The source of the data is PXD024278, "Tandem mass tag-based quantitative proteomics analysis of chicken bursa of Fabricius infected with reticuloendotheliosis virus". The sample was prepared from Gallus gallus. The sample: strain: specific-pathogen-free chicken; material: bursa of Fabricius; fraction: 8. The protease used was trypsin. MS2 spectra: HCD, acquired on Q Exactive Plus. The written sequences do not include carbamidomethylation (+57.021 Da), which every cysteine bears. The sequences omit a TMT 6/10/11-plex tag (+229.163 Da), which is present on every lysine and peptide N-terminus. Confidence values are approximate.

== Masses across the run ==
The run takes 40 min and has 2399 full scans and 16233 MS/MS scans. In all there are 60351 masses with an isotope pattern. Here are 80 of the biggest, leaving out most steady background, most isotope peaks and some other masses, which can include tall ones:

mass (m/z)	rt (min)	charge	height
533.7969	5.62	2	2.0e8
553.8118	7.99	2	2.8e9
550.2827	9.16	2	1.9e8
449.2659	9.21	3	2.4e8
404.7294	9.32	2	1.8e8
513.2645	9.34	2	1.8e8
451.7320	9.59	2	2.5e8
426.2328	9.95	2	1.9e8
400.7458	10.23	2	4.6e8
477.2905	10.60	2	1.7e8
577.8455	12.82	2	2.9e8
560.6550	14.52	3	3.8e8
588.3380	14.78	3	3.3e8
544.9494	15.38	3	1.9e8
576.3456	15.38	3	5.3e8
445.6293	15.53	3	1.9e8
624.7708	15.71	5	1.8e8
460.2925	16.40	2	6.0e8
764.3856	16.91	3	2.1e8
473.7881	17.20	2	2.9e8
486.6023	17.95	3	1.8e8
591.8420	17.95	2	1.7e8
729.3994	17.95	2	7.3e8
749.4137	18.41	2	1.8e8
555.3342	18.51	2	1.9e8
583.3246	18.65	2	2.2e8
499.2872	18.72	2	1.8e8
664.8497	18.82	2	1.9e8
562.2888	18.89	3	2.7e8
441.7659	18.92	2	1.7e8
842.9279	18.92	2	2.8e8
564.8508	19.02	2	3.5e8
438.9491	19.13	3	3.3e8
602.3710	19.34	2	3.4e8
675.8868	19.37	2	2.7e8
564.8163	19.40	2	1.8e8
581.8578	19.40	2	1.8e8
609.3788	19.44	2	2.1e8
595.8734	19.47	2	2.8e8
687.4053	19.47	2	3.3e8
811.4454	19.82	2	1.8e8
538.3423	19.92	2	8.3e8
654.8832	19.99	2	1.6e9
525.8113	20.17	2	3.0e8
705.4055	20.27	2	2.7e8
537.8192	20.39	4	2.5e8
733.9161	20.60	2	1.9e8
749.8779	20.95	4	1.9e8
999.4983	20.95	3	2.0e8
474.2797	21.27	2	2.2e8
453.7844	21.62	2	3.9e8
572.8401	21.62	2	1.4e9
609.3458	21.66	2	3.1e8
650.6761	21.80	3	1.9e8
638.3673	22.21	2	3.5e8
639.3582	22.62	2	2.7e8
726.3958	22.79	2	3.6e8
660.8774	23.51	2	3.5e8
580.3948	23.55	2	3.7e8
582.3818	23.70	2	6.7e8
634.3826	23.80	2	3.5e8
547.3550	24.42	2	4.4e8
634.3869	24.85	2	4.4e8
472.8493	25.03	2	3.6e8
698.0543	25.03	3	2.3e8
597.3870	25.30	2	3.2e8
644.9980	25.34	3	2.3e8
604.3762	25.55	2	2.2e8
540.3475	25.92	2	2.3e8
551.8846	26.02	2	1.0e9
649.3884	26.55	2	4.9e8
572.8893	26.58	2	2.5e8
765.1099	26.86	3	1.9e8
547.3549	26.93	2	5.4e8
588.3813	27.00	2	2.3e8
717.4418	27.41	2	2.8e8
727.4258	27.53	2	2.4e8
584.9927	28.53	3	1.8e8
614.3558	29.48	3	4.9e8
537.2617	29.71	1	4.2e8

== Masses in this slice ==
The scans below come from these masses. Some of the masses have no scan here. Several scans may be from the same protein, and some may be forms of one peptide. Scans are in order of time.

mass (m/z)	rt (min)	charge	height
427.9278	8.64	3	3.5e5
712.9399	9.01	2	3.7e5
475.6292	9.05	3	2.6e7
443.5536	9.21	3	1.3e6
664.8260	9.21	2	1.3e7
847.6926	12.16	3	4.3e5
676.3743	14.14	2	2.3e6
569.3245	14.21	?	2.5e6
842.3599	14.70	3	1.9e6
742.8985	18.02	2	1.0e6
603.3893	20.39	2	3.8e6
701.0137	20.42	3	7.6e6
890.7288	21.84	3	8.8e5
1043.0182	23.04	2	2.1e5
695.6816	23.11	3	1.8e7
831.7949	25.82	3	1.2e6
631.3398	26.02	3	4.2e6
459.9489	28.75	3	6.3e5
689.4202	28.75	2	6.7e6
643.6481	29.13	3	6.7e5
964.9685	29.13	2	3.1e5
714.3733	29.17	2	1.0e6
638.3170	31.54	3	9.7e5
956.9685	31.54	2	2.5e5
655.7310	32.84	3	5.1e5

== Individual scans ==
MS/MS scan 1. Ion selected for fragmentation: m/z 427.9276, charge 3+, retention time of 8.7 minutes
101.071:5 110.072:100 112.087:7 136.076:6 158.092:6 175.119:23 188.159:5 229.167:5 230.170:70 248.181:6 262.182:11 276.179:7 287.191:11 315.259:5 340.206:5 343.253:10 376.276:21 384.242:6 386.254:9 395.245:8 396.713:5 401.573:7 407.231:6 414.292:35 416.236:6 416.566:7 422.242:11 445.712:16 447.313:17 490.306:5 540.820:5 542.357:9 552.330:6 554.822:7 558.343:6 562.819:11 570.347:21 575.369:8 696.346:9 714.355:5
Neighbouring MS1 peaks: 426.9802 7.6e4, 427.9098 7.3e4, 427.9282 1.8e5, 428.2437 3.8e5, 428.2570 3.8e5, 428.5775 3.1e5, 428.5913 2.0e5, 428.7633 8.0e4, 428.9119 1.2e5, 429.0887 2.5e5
Assignment: VGPSHQAK (99%)
Fragment matches:
| m/z | ion |
|---|---|
| 101.071 | imm(Q) |
| 110.072 | imm(H) |
| 230.170 | intact tag |
| 376.276 | y1 |
| 386.254 | b2 |
| 447.313 | y2 |
| 552.330 | b4-H2O |
| 558.343 | y3-NH3 |
| 570.347 | b4 |
| 575.369 | y3 |

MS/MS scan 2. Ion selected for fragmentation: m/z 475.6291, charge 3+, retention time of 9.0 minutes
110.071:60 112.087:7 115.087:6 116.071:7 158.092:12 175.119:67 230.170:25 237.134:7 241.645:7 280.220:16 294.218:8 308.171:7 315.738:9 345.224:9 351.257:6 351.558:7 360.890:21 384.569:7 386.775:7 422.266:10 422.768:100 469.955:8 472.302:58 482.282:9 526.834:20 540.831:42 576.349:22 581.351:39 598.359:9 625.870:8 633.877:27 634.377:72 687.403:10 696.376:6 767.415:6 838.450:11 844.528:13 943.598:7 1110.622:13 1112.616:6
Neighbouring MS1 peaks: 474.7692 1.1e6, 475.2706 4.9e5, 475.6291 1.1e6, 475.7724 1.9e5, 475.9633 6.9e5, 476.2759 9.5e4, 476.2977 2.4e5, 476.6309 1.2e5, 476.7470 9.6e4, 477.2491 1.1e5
Assignment: KAADVHAVR (99%)
Fragment matches:
| m/z | ion |
|---|---|
| 110.071 | imm(H) |
| 112.087 | imm(R-NH3) |
| 158.092 | y1-NH3 |
| 175.119 | y1 |
| 230.170 | intact tag |
| 237.134 | internal VH |
| 241.645 | y4++ |
| 294.218 | b1++ |
| 308.171 | internal VHA |
| 345.224 | y3 |
| 422.768 | b4++ |
| 469.955 | precursor-NH3+++ |
| 472.302 | b5++ |
| 482.282 | y4 |
| 540.831 | b6++ |
| 576.349 | b7++ |
| 581.351 | y5 |
| 696.376 | y6 |
| 767.415 | y7 |
| 838.450 | y8 |
| 844.528 | b4 |
| 943.598 | b5 |

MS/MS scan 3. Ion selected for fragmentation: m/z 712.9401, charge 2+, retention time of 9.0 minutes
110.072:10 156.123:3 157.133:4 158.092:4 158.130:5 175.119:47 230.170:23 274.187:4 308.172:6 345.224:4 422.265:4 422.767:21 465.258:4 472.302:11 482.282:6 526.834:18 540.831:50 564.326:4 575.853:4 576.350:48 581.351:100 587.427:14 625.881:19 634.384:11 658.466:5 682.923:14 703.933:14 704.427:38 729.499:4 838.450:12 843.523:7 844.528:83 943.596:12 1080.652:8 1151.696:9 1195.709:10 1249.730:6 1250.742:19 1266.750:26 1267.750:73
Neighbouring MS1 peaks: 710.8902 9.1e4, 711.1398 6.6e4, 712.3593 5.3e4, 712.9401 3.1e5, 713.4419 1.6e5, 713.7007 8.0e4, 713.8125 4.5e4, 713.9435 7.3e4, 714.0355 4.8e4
The same neutral mass as scan 2, at another charge and at about the same time. Recurring here: scan 2's b5++, b6++, b7++, y1, y3, y4, y5 and y8.
Assignment: KAADVHAVR (99%)
Fragment matches:
| m/z | ion |
|---|---|
| 110.072 | imm(H) |
| 158.092 | y1-NH3 |
| 175.119 | y1 |
| 230.170 | intact tag |
| 274.187 | y2 |
| 308.172 | internal VHA |
| 345.224 | y3 |
| 422.767 | b4++ |
| 465.258 | y4-NH3 |
| 472.302 | b5++ |
| 482.282 | y4 |
| 540.831 | b6++ |
| 564.326 | y5-NH3 |
| 576.350 | b7++ |
| 581.351 | y5 |
| 587.427 | b1 |
| 625.881 | b8++ |
| 658.466 | b2 |
| 703.933 | precursor-H2O++ |
| 704.427 | precursor-NH3++ |
| 729.499 | b3 |
| 838.450 | y8 |
| 844.528 | b4 |
| 943.596 | b5 |
| 1080.652 | b6 |
| 1151.696 | b7 |

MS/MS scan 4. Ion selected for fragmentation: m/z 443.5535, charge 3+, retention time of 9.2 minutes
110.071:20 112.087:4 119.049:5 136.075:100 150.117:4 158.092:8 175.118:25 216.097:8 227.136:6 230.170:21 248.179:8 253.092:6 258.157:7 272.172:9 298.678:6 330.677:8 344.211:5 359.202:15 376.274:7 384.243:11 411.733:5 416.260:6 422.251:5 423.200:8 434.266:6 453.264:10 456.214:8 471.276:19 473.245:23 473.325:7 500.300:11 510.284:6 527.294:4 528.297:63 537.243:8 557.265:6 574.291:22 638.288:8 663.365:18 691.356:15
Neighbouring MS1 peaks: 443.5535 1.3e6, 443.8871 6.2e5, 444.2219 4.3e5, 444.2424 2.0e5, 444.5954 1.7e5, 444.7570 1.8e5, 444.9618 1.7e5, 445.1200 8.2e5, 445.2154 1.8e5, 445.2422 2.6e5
Assignment: PGSGYTNTM(ox)R (99%)
Fragment matches:
| m/z | ion |
|---|---|
| 112.087 | imm(R-NH3) |
| 136.075 | imm(Y) |
| 158.092 | y1-NH3 |
| 175.118 | y1 |
| 216.097 | internal TN |
| 230.170 | intact tag |
| 258.157 | y2-CH4SO |
| 359.202 | y3-CH4SO |
| 384.243 | b2 |
| 423.200 | y3 |
| 453.264 | b3-H2O |
| 471.276 | b3 |
| 473.245 | y4-CH4SO |
| 500.300 | a4 |
| 510.284 | b4-H2O |
| 528.297 | b4 |
| 537.243 | y4 |
| 574.291 | y5-CH4SO |
| 638.288 | y5 |
| 663.365 | a5 |
| 691.356 | b5 |

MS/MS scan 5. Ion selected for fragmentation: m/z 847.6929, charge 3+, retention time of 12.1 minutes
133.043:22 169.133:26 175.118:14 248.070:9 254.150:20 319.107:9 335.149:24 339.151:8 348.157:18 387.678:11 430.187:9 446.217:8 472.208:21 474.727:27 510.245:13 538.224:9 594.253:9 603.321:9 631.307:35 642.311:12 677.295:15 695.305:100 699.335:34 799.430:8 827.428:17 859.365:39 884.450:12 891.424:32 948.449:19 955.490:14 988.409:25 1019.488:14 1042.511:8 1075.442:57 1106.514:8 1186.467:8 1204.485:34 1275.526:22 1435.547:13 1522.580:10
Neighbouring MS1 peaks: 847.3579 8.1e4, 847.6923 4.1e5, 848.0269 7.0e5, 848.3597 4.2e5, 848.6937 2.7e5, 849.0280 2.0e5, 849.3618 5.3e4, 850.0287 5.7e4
Assignment: M(ox)CGTPVGASCAESECGGLHCR (99%)
Fragment matches:
| m/z | ion |
|---|---|
| 133.043 | imm(C(cam)) |
| 175.118 | y1 |
| 248.070 | internal SC |
| 254.150 | internal PVG |
| 319.107 | internal CGT |
| 335.149 | y2 |
| 430.187 | y7++ |
| 472.208 | y3 |
| 538.224 | y9++ |
| 594.253 | b3 |
| 631.307 | b4-CH4SO |
| 642.311 | y5 |
| 677.295 | b4-H2O |
| 695.305 | b4 |
| 699.335 | y6 |
| 827.428 | b6-CH4SO |
| 859.365 | y7 |
| 884.450 | b7-CH4SO |
| 891.424 | b6 |
| 948.449 | b7 |
| 955.490 | b8-CH4SO |
| 988.409 | y8 |
| 1019.488 | b8 |
| 1042.511 | b9-CH4SO |
| 1075.442 | y9 |
| 1106.514 | b9 |
| 1186.467 | y10-H2O |
| 1204.485 | y10 |
| 1275.526 | y11 |
| 1435.547 | y12 |
| 1522.580 | y13 |

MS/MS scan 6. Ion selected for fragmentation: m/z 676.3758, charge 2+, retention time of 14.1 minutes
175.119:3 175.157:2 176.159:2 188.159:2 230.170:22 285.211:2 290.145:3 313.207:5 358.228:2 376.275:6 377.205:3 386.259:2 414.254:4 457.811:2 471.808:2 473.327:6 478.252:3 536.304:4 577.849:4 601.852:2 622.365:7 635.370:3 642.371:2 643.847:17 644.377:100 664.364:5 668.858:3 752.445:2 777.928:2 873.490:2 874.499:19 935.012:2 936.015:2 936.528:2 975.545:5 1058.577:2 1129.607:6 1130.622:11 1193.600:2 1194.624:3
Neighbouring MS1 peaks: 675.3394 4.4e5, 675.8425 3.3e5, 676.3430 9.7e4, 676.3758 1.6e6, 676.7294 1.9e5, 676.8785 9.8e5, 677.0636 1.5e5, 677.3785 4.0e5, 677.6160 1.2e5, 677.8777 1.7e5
Assignment: M(ox)TPIQCK (80%)
Fragment matches:
| m/z | ion |
|---|---|
| 230.170 | intact tag |
| 376.275 | y1 |
| 377.205 | b1 |
| 414.254 | b2-CH4SO |
| 478.252 | b2 |
| 536.304 | y2 |
| 644.377 | precursor-CH4SO++ |
| 664.364 | y3 |
| 752.445 | b5-CH4SO |
| 874.499 | y5 |
| 975.545 | y6 |

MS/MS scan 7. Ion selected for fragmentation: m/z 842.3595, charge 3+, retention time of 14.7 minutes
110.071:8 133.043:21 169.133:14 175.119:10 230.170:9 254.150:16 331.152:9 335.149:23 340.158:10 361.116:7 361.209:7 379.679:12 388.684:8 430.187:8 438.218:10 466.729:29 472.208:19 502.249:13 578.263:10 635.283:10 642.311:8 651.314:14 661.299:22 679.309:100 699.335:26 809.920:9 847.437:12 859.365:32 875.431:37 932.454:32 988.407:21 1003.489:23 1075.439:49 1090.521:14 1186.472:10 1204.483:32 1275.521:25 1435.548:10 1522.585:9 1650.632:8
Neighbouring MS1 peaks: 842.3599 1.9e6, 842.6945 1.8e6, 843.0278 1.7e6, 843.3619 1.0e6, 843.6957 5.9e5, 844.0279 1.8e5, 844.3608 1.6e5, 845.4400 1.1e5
Relative to scan 5, this peptide measures about 16.00 Da lighter. Shared peaks include that scan's y7, y7++, y8, y9, y10, y11, y12 and y13. Shifted by that mass: scan 5's b3 to 578.263, b4 to 679.309, b6 to 875.431, b7 to 932.454, b8 to 1003.489.
Assignment: MCGTPVGASCAESECGGLHCR (99%)
Fragment matches:
| m/z | ion |
|---|---|
| 110.071 | imm(H) |
| 133.043 | imm(C(cam)) |
| 175.119 | y1 |
| 230.170 | intact tag |
| 254.150 | internal PVG |
| 335.149 | y2 |
| 361.116 | internal CAE |
| 361.209 | b1 |
| 430.187 | y7++ |
| 472.208 | y3 |
| 578.263 | b3 |
| 642.311 | y5 |
| 651.314 | a4 |
| 661.299 | b4-H2O |
| 679.309 | b4 |
| 699.335 | y6 |
| 847.437 | a6 |
| 859.365 | y7 |
| 875.431 | b6 |
| 932.454 | b7 |
| 988.407 | y8 |
| 1003.489 | b8 |
| 1075.439 | y9 |
| 1090.521 | b9 |
| 1186.472 | y10-H2O |
| 1204.483 | y10 |
| 1275.521 | y11 |
| 1435.548 | y12 |
| 1522.585 | y13 |
| 1650.632 | y15 |

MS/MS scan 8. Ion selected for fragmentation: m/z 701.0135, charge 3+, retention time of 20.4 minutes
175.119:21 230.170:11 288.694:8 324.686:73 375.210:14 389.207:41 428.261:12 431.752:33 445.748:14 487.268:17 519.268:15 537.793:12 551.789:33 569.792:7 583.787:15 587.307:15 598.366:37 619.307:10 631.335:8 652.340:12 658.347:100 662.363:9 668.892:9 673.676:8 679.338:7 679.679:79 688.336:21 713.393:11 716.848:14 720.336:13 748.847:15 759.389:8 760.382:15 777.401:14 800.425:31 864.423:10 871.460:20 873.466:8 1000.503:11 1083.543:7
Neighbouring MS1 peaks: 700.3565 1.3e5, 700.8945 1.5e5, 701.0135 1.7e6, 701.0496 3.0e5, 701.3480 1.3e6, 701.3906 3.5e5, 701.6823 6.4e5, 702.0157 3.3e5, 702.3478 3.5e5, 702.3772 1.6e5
Assignment: RFDEIM(ox)EASDGIM(ox)VAR (99%)
Fragment matches:
| m/z | ion |
|---|---|
| 175.119 | y1 |
| 230.170 | intact tag |
| 324.686 | b3++ |
| 389.207 | b4++ |
| 428.261 | y4-CH4SO |
| 445.748 | b5++ |
| 519.268 | b6++ |
| 583.787 | b7++ |
| 598.366 | y6-CH4SO |
| 619.307 | b8++ |
| 631.335 | b3-NH3 |
| 662.363 | y6 |
| 679.679 | precursor-CH4SO+++ |
| 713.393 | y7-CH4SO |
| 720.336 | b10++ |
| 748.847 | b11++ |
| 760.382 | b4-NH3 |
| 777.401 | b4 |
| 800.425 | y8-CH4SO |
| 864.423 | y8 |
| 871.460 | y9-CH4SO |
| 873.466 | b5-NH3 |
| 1000.503 | y10-CH4SO |

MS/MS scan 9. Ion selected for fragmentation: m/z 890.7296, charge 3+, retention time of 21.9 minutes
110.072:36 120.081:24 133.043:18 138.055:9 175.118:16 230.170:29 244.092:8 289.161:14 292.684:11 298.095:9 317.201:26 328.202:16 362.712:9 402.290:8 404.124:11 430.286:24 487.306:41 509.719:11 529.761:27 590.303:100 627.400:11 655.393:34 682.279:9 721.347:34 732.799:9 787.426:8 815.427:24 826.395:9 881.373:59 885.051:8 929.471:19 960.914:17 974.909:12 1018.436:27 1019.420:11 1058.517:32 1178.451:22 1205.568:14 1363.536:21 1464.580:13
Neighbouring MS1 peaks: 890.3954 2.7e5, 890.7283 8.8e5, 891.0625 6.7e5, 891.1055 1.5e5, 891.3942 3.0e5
Assignment: SIGPACNEFTGQCHCMPGFGGR as its M+1 isotope (99%)
Fragment matches:
| m/z | ion |
|---|---|
| 110.072 | imm(H) |
| 120.081 | imm(F) |
| 133.043 | imm(C(cam)) |
| 175.118 | y1 |
| 230.170 | intact tag |
| 244.092 | internal NE |
| 289.161 | y3 |
| 298.095 | internal CH |
| 317.201 | b1 |
| 402.290 | a2 |
| 404.124 | internal CNE |
| 430.286 | b2 |
| 487.306 | b3 |
| 509.719 | y9++ |
| 590.303 | y6 |
| 627.400 | a5 |
| 655.393 | b5 |
| 682.279 | y12++ |
| 721.347 | y7 |
| 732.799 | y13++ |
| 787.426 | a6 |
| 815.427 | b6 |
| 881.373 | y8 |
| 929.471 | b7 |
| 974.909 | b15++ |
| 1018.436 | y9 |
| 1058.517 | b8 |
| 1178.451 | y10 |
| 1205.568 | b9 |
| 1363.536 | y12 |
| 1464.580 | y13 |

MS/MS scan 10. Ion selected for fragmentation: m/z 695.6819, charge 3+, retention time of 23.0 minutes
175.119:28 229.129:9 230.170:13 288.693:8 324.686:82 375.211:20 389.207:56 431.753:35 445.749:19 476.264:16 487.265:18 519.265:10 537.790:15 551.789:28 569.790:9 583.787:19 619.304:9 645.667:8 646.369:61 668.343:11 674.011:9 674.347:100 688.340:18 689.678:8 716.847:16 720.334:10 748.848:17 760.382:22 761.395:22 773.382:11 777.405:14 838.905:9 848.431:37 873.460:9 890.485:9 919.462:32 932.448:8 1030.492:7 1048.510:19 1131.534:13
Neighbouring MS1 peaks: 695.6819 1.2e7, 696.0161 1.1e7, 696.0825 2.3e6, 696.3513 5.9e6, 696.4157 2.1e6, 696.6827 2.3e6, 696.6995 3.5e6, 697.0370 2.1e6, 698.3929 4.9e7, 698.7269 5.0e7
Relative to scan 8, this peptide measures about 15.99 Da lighter. Recurring here: that scan's b4++, b5++, b6++, b7++, b8++, b10++, b11++ and y1. Moved by the same mass: scan 8's y6 to 646.369, y8 to 848.431.
Assignment: RFDEIM(ox)EASDGIMVAR (99%)
Fragment matches:
| m/z | ion |
|---|---|
| 175.119 | y1 |
| 229.129 | y2-NH3 |
| 230.170 | intact tag |
| 324.686 | b3++ |
| 389.207 | b4++ |
| 445.749 | b5++ |
| 476.264 | y4 |
| 519.265 | b6++ |
| 583.787 | b7++ |
| 619.304 | b8++ |
| 646.369 | y6 |
| 674.347 | precursor-CH4SO+++ |
| 689.678 | precursor-H2O+++ |
| 720.334 | b10++ |
| 748.848 | b11++ |
| 760.382 | b4-NH3 |
| 761.395 | y7 |
| 777.405 | b4 |
| 848.431 | y8 |
| 873.460 | b5-NH3 |
| 890.485 | b5 |
| 919.462 | y9 |
| 1030.492 | y10-H2O |
| 1048.510 | y10 |

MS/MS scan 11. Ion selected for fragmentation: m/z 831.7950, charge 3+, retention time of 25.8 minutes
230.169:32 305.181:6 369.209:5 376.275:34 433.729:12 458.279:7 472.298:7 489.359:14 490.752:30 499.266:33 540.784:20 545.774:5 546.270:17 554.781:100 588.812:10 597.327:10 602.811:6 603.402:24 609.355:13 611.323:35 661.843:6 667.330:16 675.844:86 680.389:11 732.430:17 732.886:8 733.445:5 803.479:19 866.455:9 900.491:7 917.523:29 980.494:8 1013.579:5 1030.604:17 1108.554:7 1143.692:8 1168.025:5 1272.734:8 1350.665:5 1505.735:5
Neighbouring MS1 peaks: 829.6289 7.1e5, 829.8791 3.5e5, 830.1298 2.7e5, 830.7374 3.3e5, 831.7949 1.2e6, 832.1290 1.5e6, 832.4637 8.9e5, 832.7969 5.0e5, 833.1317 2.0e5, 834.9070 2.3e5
Assignment: ELHAGENQIEILNAENLK (99%)
Fragment matches:
| m/z | ion |
|---|---|
| 230.169 | intact tag |
| 305.181 | b3++ |
| 369.209 | b5++ |
| 376.275 | y1 |
| 433.729 | b6++ |
| 472.298 | b2 |
| 489.359 | y2 |
| 490.752 | b7++ |
| 545.774 | b8-H2O++ |
| 546.270 | b8-NH3++ |
| 554.781 | b8++ |
| 602.811 | b9-NH3++ |
| 603.402 | y3 |
| 609.355 | b3 |
| 611.323 | b9++ |
| 667.330 | b10-NH3++ |
| 675.844 | b10++ |
| 680.389 | b4 |
| 803.479 | y5 |
| 866.455 | b6 |
| 900.491 | y6-NH3 |
| 917.523 | y6 |
| 980.494 | b7 |
| 1013.579 | y7-NH3 |
| 1030.604 | y7 |
| 1108.554 | b8 |
| 1143.692 | y8 |
| 1272.734 | y9 |

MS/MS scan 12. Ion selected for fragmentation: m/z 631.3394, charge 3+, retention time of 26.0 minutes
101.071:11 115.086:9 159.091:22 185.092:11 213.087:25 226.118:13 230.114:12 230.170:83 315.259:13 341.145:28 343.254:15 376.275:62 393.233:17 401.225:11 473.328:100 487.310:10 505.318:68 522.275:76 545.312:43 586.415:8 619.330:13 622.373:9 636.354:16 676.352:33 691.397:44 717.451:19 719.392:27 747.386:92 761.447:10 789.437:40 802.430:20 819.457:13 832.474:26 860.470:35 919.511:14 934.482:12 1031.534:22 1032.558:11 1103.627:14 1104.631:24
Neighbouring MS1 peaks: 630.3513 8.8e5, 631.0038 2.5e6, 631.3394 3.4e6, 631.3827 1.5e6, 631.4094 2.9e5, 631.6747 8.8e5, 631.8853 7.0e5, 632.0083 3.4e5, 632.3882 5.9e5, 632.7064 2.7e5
Assignment: YEPQLPDQWEK as its M+1 isotope (99%)
Fragment matches:
| m/z | ion |
|---|---|
| 101.071 | imm(Q) |
| 159.091 | imm(W) |
| 185.092 | internal PD-CO |
| 213.087 | internal PD |
| 226.118 | internal PQ |
| 230.170 | intact tag |
| 341.145 | internal PDQ |
| 376.275 | y1 |
| 393.233 | b1 |
| 401.225 | y4-H2O++ |
| 487.310 | y2-H2O |
| 505.318 | y2 |
| 522.275 | b2 |
| 619.330 | b3 |
| 691.397 | y3 |
| 719.392 | a4 |
| 747.386 | b4 |
| 802.430 | y4-NH3 |
| 819.457 | y4 |
| 832.474 | a5 |
| 860.470 | b5 |
| 934.482 | y5 |
| 1031.534 | y6 |

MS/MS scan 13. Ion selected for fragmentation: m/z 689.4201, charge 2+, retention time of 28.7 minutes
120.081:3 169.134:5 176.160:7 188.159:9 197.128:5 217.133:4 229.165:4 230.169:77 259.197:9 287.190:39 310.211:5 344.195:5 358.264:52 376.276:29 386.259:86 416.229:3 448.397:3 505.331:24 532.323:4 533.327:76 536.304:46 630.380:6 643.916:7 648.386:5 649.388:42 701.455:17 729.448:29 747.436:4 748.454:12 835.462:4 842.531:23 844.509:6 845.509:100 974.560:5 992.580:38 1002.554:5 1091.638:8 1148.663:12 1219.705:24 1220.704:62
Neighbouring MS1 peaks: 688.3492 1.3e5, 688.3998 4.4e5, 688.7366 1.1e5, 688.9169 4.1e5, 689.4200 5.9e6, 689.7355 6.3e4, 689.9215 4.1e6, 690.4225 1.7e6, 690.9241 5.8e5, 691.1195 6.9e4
Assignment: GVFPVLCK (99%)
Fragment matches:
| m/z | ion |
|---|---|
| 120.081 | imm(F) |
| 169.134 | internal PV-CO |
| 197.128 | internal PV |
| 230.169 | intact tag |
| 259.197 | a1 |
| 287.190 | b1 |
| 310.211 | internal PVL |
| 344.195 | internal VFP |
| 358.264 | a2 |
| 376.276 | y1 |
| 386.259 | b2 |
| 505.331 | a3 |
| 533.327 | b3 |
| 536.304 | y2 |
| 630.380 | b4 |
| 649.388 | y3 |
| 701.455 | a5 |
| 729.448 | b5 |
| 748.454 | y4 |
| 842.531 | b6 |
| 845.509 | y5 |
| 974.560 | a7 |
| 992.580 | y6 |
| 1002.554 | b7 |
| 1091.638 | y7 |

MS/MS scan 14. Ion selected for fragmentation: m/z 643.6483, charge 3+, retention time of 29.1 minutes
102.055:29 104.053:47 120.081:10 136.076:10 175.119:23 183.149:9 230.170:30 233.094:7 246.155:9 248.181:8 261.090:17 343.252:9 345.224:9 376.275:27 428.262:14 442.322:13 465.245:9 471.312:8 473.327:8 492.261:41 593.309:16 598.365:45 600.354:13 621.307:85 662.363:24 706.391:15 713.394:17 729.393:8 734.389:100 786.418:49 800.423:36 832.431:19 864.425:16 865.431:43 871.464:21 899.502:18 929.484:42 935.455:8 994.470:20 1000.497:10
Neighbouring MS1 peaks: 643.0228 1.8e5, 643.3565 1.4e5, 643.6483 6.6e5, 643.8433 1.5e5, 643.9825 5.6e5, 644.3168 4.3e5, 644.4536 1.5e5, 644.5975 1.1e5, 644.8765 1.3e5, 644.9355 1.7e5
Compared with scan 10, this peptide measures about 156.10 Da lighter. Shared peaks include scan 10's y1. Moved by the same mass: that scan's b4 to 621.307 (b3 here), b5 to 734.389 (b4 here).
Assignment: FDEIMEASDGIM(ox)VAR (99%)
Fragment matches:
| m/z | ion |
|---|---|
| 102.055 | imm(E) |
| 104.053 | imm(M) |
| 120.081 | imm(F) |
| 175.119 | y1 |
| 230.170 | intact tag |
| 233.094 | internal ME-CO |
| 246.155 | y2 |
| 261.090 | internal ME |
| 345.224 | y3 |
| 428.262 | y4-CH4SO |
| 492.261 | b2 |
| 593.309 | a3 |
| 598.365 | y6-CH4SO |
| 621.307 | b3 |
| 662.363 | y6 |
| 706.391 | a4 |
| 713.394 | y7-CH4SO |
| 734.389 | b4 |
| 800.423 | y8-CH4SO |
| 864.425 | y8 |
| 865.431 | b5 |
| 871.464 | y9-CH4SO |
| 935.455 | y9 |
| 994.470 | b6 |
| 1000.497 | y10-CH4SO |

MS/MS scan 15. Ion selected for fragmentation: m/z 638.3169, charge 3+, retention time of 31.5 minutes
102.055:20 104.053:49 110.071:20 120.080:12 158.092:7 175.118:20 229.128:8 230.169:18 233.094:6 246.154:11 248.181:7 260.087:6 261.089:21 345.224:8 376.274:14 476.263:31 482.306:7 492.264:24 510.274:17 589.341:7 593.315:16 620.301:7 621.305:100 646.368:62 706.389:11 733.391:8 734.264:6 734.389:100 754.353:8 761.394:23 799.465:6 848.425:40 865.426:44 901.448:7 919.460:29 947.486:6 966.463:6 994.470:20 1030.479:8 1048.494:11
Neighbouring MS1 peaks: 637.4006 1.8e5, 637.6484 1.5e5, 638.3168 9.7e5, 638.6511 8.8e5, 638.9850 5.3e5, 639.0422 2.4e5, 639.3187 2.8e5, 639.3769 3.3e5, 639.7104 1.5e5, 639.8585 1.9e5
Against scan 14, this peptide measures about 15.99 Da lighter. The peaks in common include that scan's b2, b3, b4, b5, b6, y1, y2 and y3. Moved by the same mass: scan 14's y6 to 646.368, y8 to 848.425, y9 to 919.460.
Assignment: FDEIMEASDGIMVAR (99%)
Fragment matches:
| m/z | ion |
|---|---|
| 102.055 | imm(E) |
| 104.053 | imm(M) |
| 120.080 | imm(F) |
| 158.092 | y1-NH3 |
| 175.118 | y1 |
| 229.128 | y2-NH3 |
| 230.169 | intact tag |
| 233.094 | internal ME-CO |
| 246.154 | y2 |
| 260.087 | internal SDG |
| 261.089 | internal ME |
| 345.224 | y3 |
| 476.263 | y4 |
| 492.264 | b2 |
| 589.341 | y5 |
| 593.315 | a3 |
| 621.305 | b3 |
| 646.368 | y6 |
| 706.389 | a4 |
| 734.389 | b4 |
| 761.394 | y7 |
| 848.425 | y8 |
| 865.426 | b5 |
| 901.448 | y9-H2O |
| 919.460 | y9 |
| 994.470 | b6 |
| 1048.494 | y10 |

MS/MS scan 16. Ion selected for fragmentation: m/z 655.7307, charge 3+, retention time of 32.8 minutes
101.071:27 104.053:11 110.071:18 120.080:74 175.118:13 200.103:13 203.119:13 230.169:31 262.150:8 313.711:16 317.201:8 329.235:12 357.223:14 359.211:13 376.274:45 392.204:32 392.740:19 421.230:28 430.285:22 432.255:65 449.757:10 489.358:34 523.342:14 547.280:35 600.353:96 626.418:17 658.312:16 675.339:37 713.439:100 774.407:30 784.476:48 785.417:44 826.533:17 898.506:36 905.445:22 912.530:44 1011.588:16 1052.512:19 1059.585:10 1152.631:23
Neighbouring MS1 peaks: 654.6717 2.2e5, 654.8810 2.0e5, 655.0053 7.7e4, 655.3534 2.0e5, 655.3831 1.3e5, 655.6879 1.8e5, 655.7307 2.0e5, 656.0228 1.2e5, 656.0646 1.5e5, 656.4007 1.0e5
Assignment: SIPEELLQLSHLK (99%)
Fragment matches:
| m/z | ion |
|---|---|
| 101.071 | imm(Q) |
| 110.071 | imm(H) |
| 230.169 | intact tag |
| 313.711 | y3++ |
| 317.201 | b1 |
| 357.223 | y4++ |
| 376.274 | y1 |
| 430.285 | b2 |
| 489.358 | y2 |
| 626.418 | y3 |
| 785.417 | b5 |
| 826.533 | y5 |
| 898.506 | b6 |
| 1011.588 | b7 |

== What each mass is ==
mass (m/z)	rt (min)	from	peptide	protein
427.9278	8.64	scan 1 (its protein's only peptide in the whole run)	VGPSHQAK	RERE (rests on one peptide)
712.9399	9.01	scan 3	KAADVHAVR	PKM
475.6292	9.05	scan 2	KAADVHAVR	PKM
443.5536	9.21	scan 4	PGSGYTNTM(ox)R	PKM
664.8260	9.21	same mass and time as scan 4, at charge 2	PGSGYTNTM(ox)R	PKM
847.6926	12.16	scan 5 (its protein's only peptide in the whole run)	M(ox)CGTPVGASCAESECGGLHCR	LAMB1 (rests on one peptide)
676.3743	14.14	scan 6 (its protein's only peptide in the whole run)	M(ox)TPIQCK (uncertain)	DNA helicase (V9GW36), if the peptide is right (rests on one peptide)
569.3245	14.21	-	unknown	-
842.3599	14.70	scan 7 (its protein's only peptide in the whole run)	MCGTPVGASCAESECGGLHCR	LAMB1 (rests on one peptide)
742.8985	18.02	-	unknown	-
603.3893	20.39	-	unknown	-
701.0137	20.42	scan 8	RFDEIM(ox)EASDGIM(ox)VAR	PKM
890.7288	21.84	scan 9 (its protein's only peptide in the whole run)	SIGPACNEFTGQCHCMPGFGGR as its M+1 isotope	LAMB1 (rests on one peptide)
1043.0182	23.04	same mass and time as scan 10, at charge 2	RFDEIM(ox)EASDGIMVAR	PKM
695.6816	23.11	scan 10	RFDEIM(ox)EASDGIMVAR	PKM
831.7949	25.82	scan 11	ELHAGENQIEILNAENLK	LRRC40
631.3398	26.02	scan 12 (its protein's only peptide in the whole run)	YEPQLPDQWEK as its M+1 isotope	LAMB1 (rests on one peptide)
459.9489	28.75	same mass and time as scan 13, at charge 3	GVFPVLCK	PKM
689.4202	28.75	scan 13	GVFPVLCK	PKM
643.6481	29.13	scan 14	FDEIMEASDGIM(ox)VAR	PKM
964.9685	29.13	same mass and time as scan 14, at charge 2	FDEIMEASDGIM(ox)VAR	PKM
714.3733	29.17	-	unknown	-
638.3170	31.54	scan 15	FDEIMEASDGIMVAR	PKM
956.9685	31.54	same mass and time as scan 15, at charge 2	FDEIMEASDGIMVAR	PKM
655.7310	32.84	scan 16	SIPEELLQLSHLK	LRRC40

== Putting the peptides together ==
- Scans 2, 3, 4, 8, 10, 13, 14 and 15: 5 peptides of Pyruvate kinase PKM (PKM, P00548). These scans cover residues 246-254, 278-293, 467-474 and 516-525 of its 530 residues.
- Scans 5, 7, 9 and 12: 3 peptides of Laminin subunit beta-1 (LAMB1, A0A8V0Y380). These scans cover residues 614-624, 1090-1111 and 1396-1416 of its 1785 residues.
- Scans 11 and 16: 2 peptides of Leucine-rich repeat-containing protein 40 (LRRC40, Q5ZLN0). These scans cover residues 142-154 and 269-286 of its 603 residues.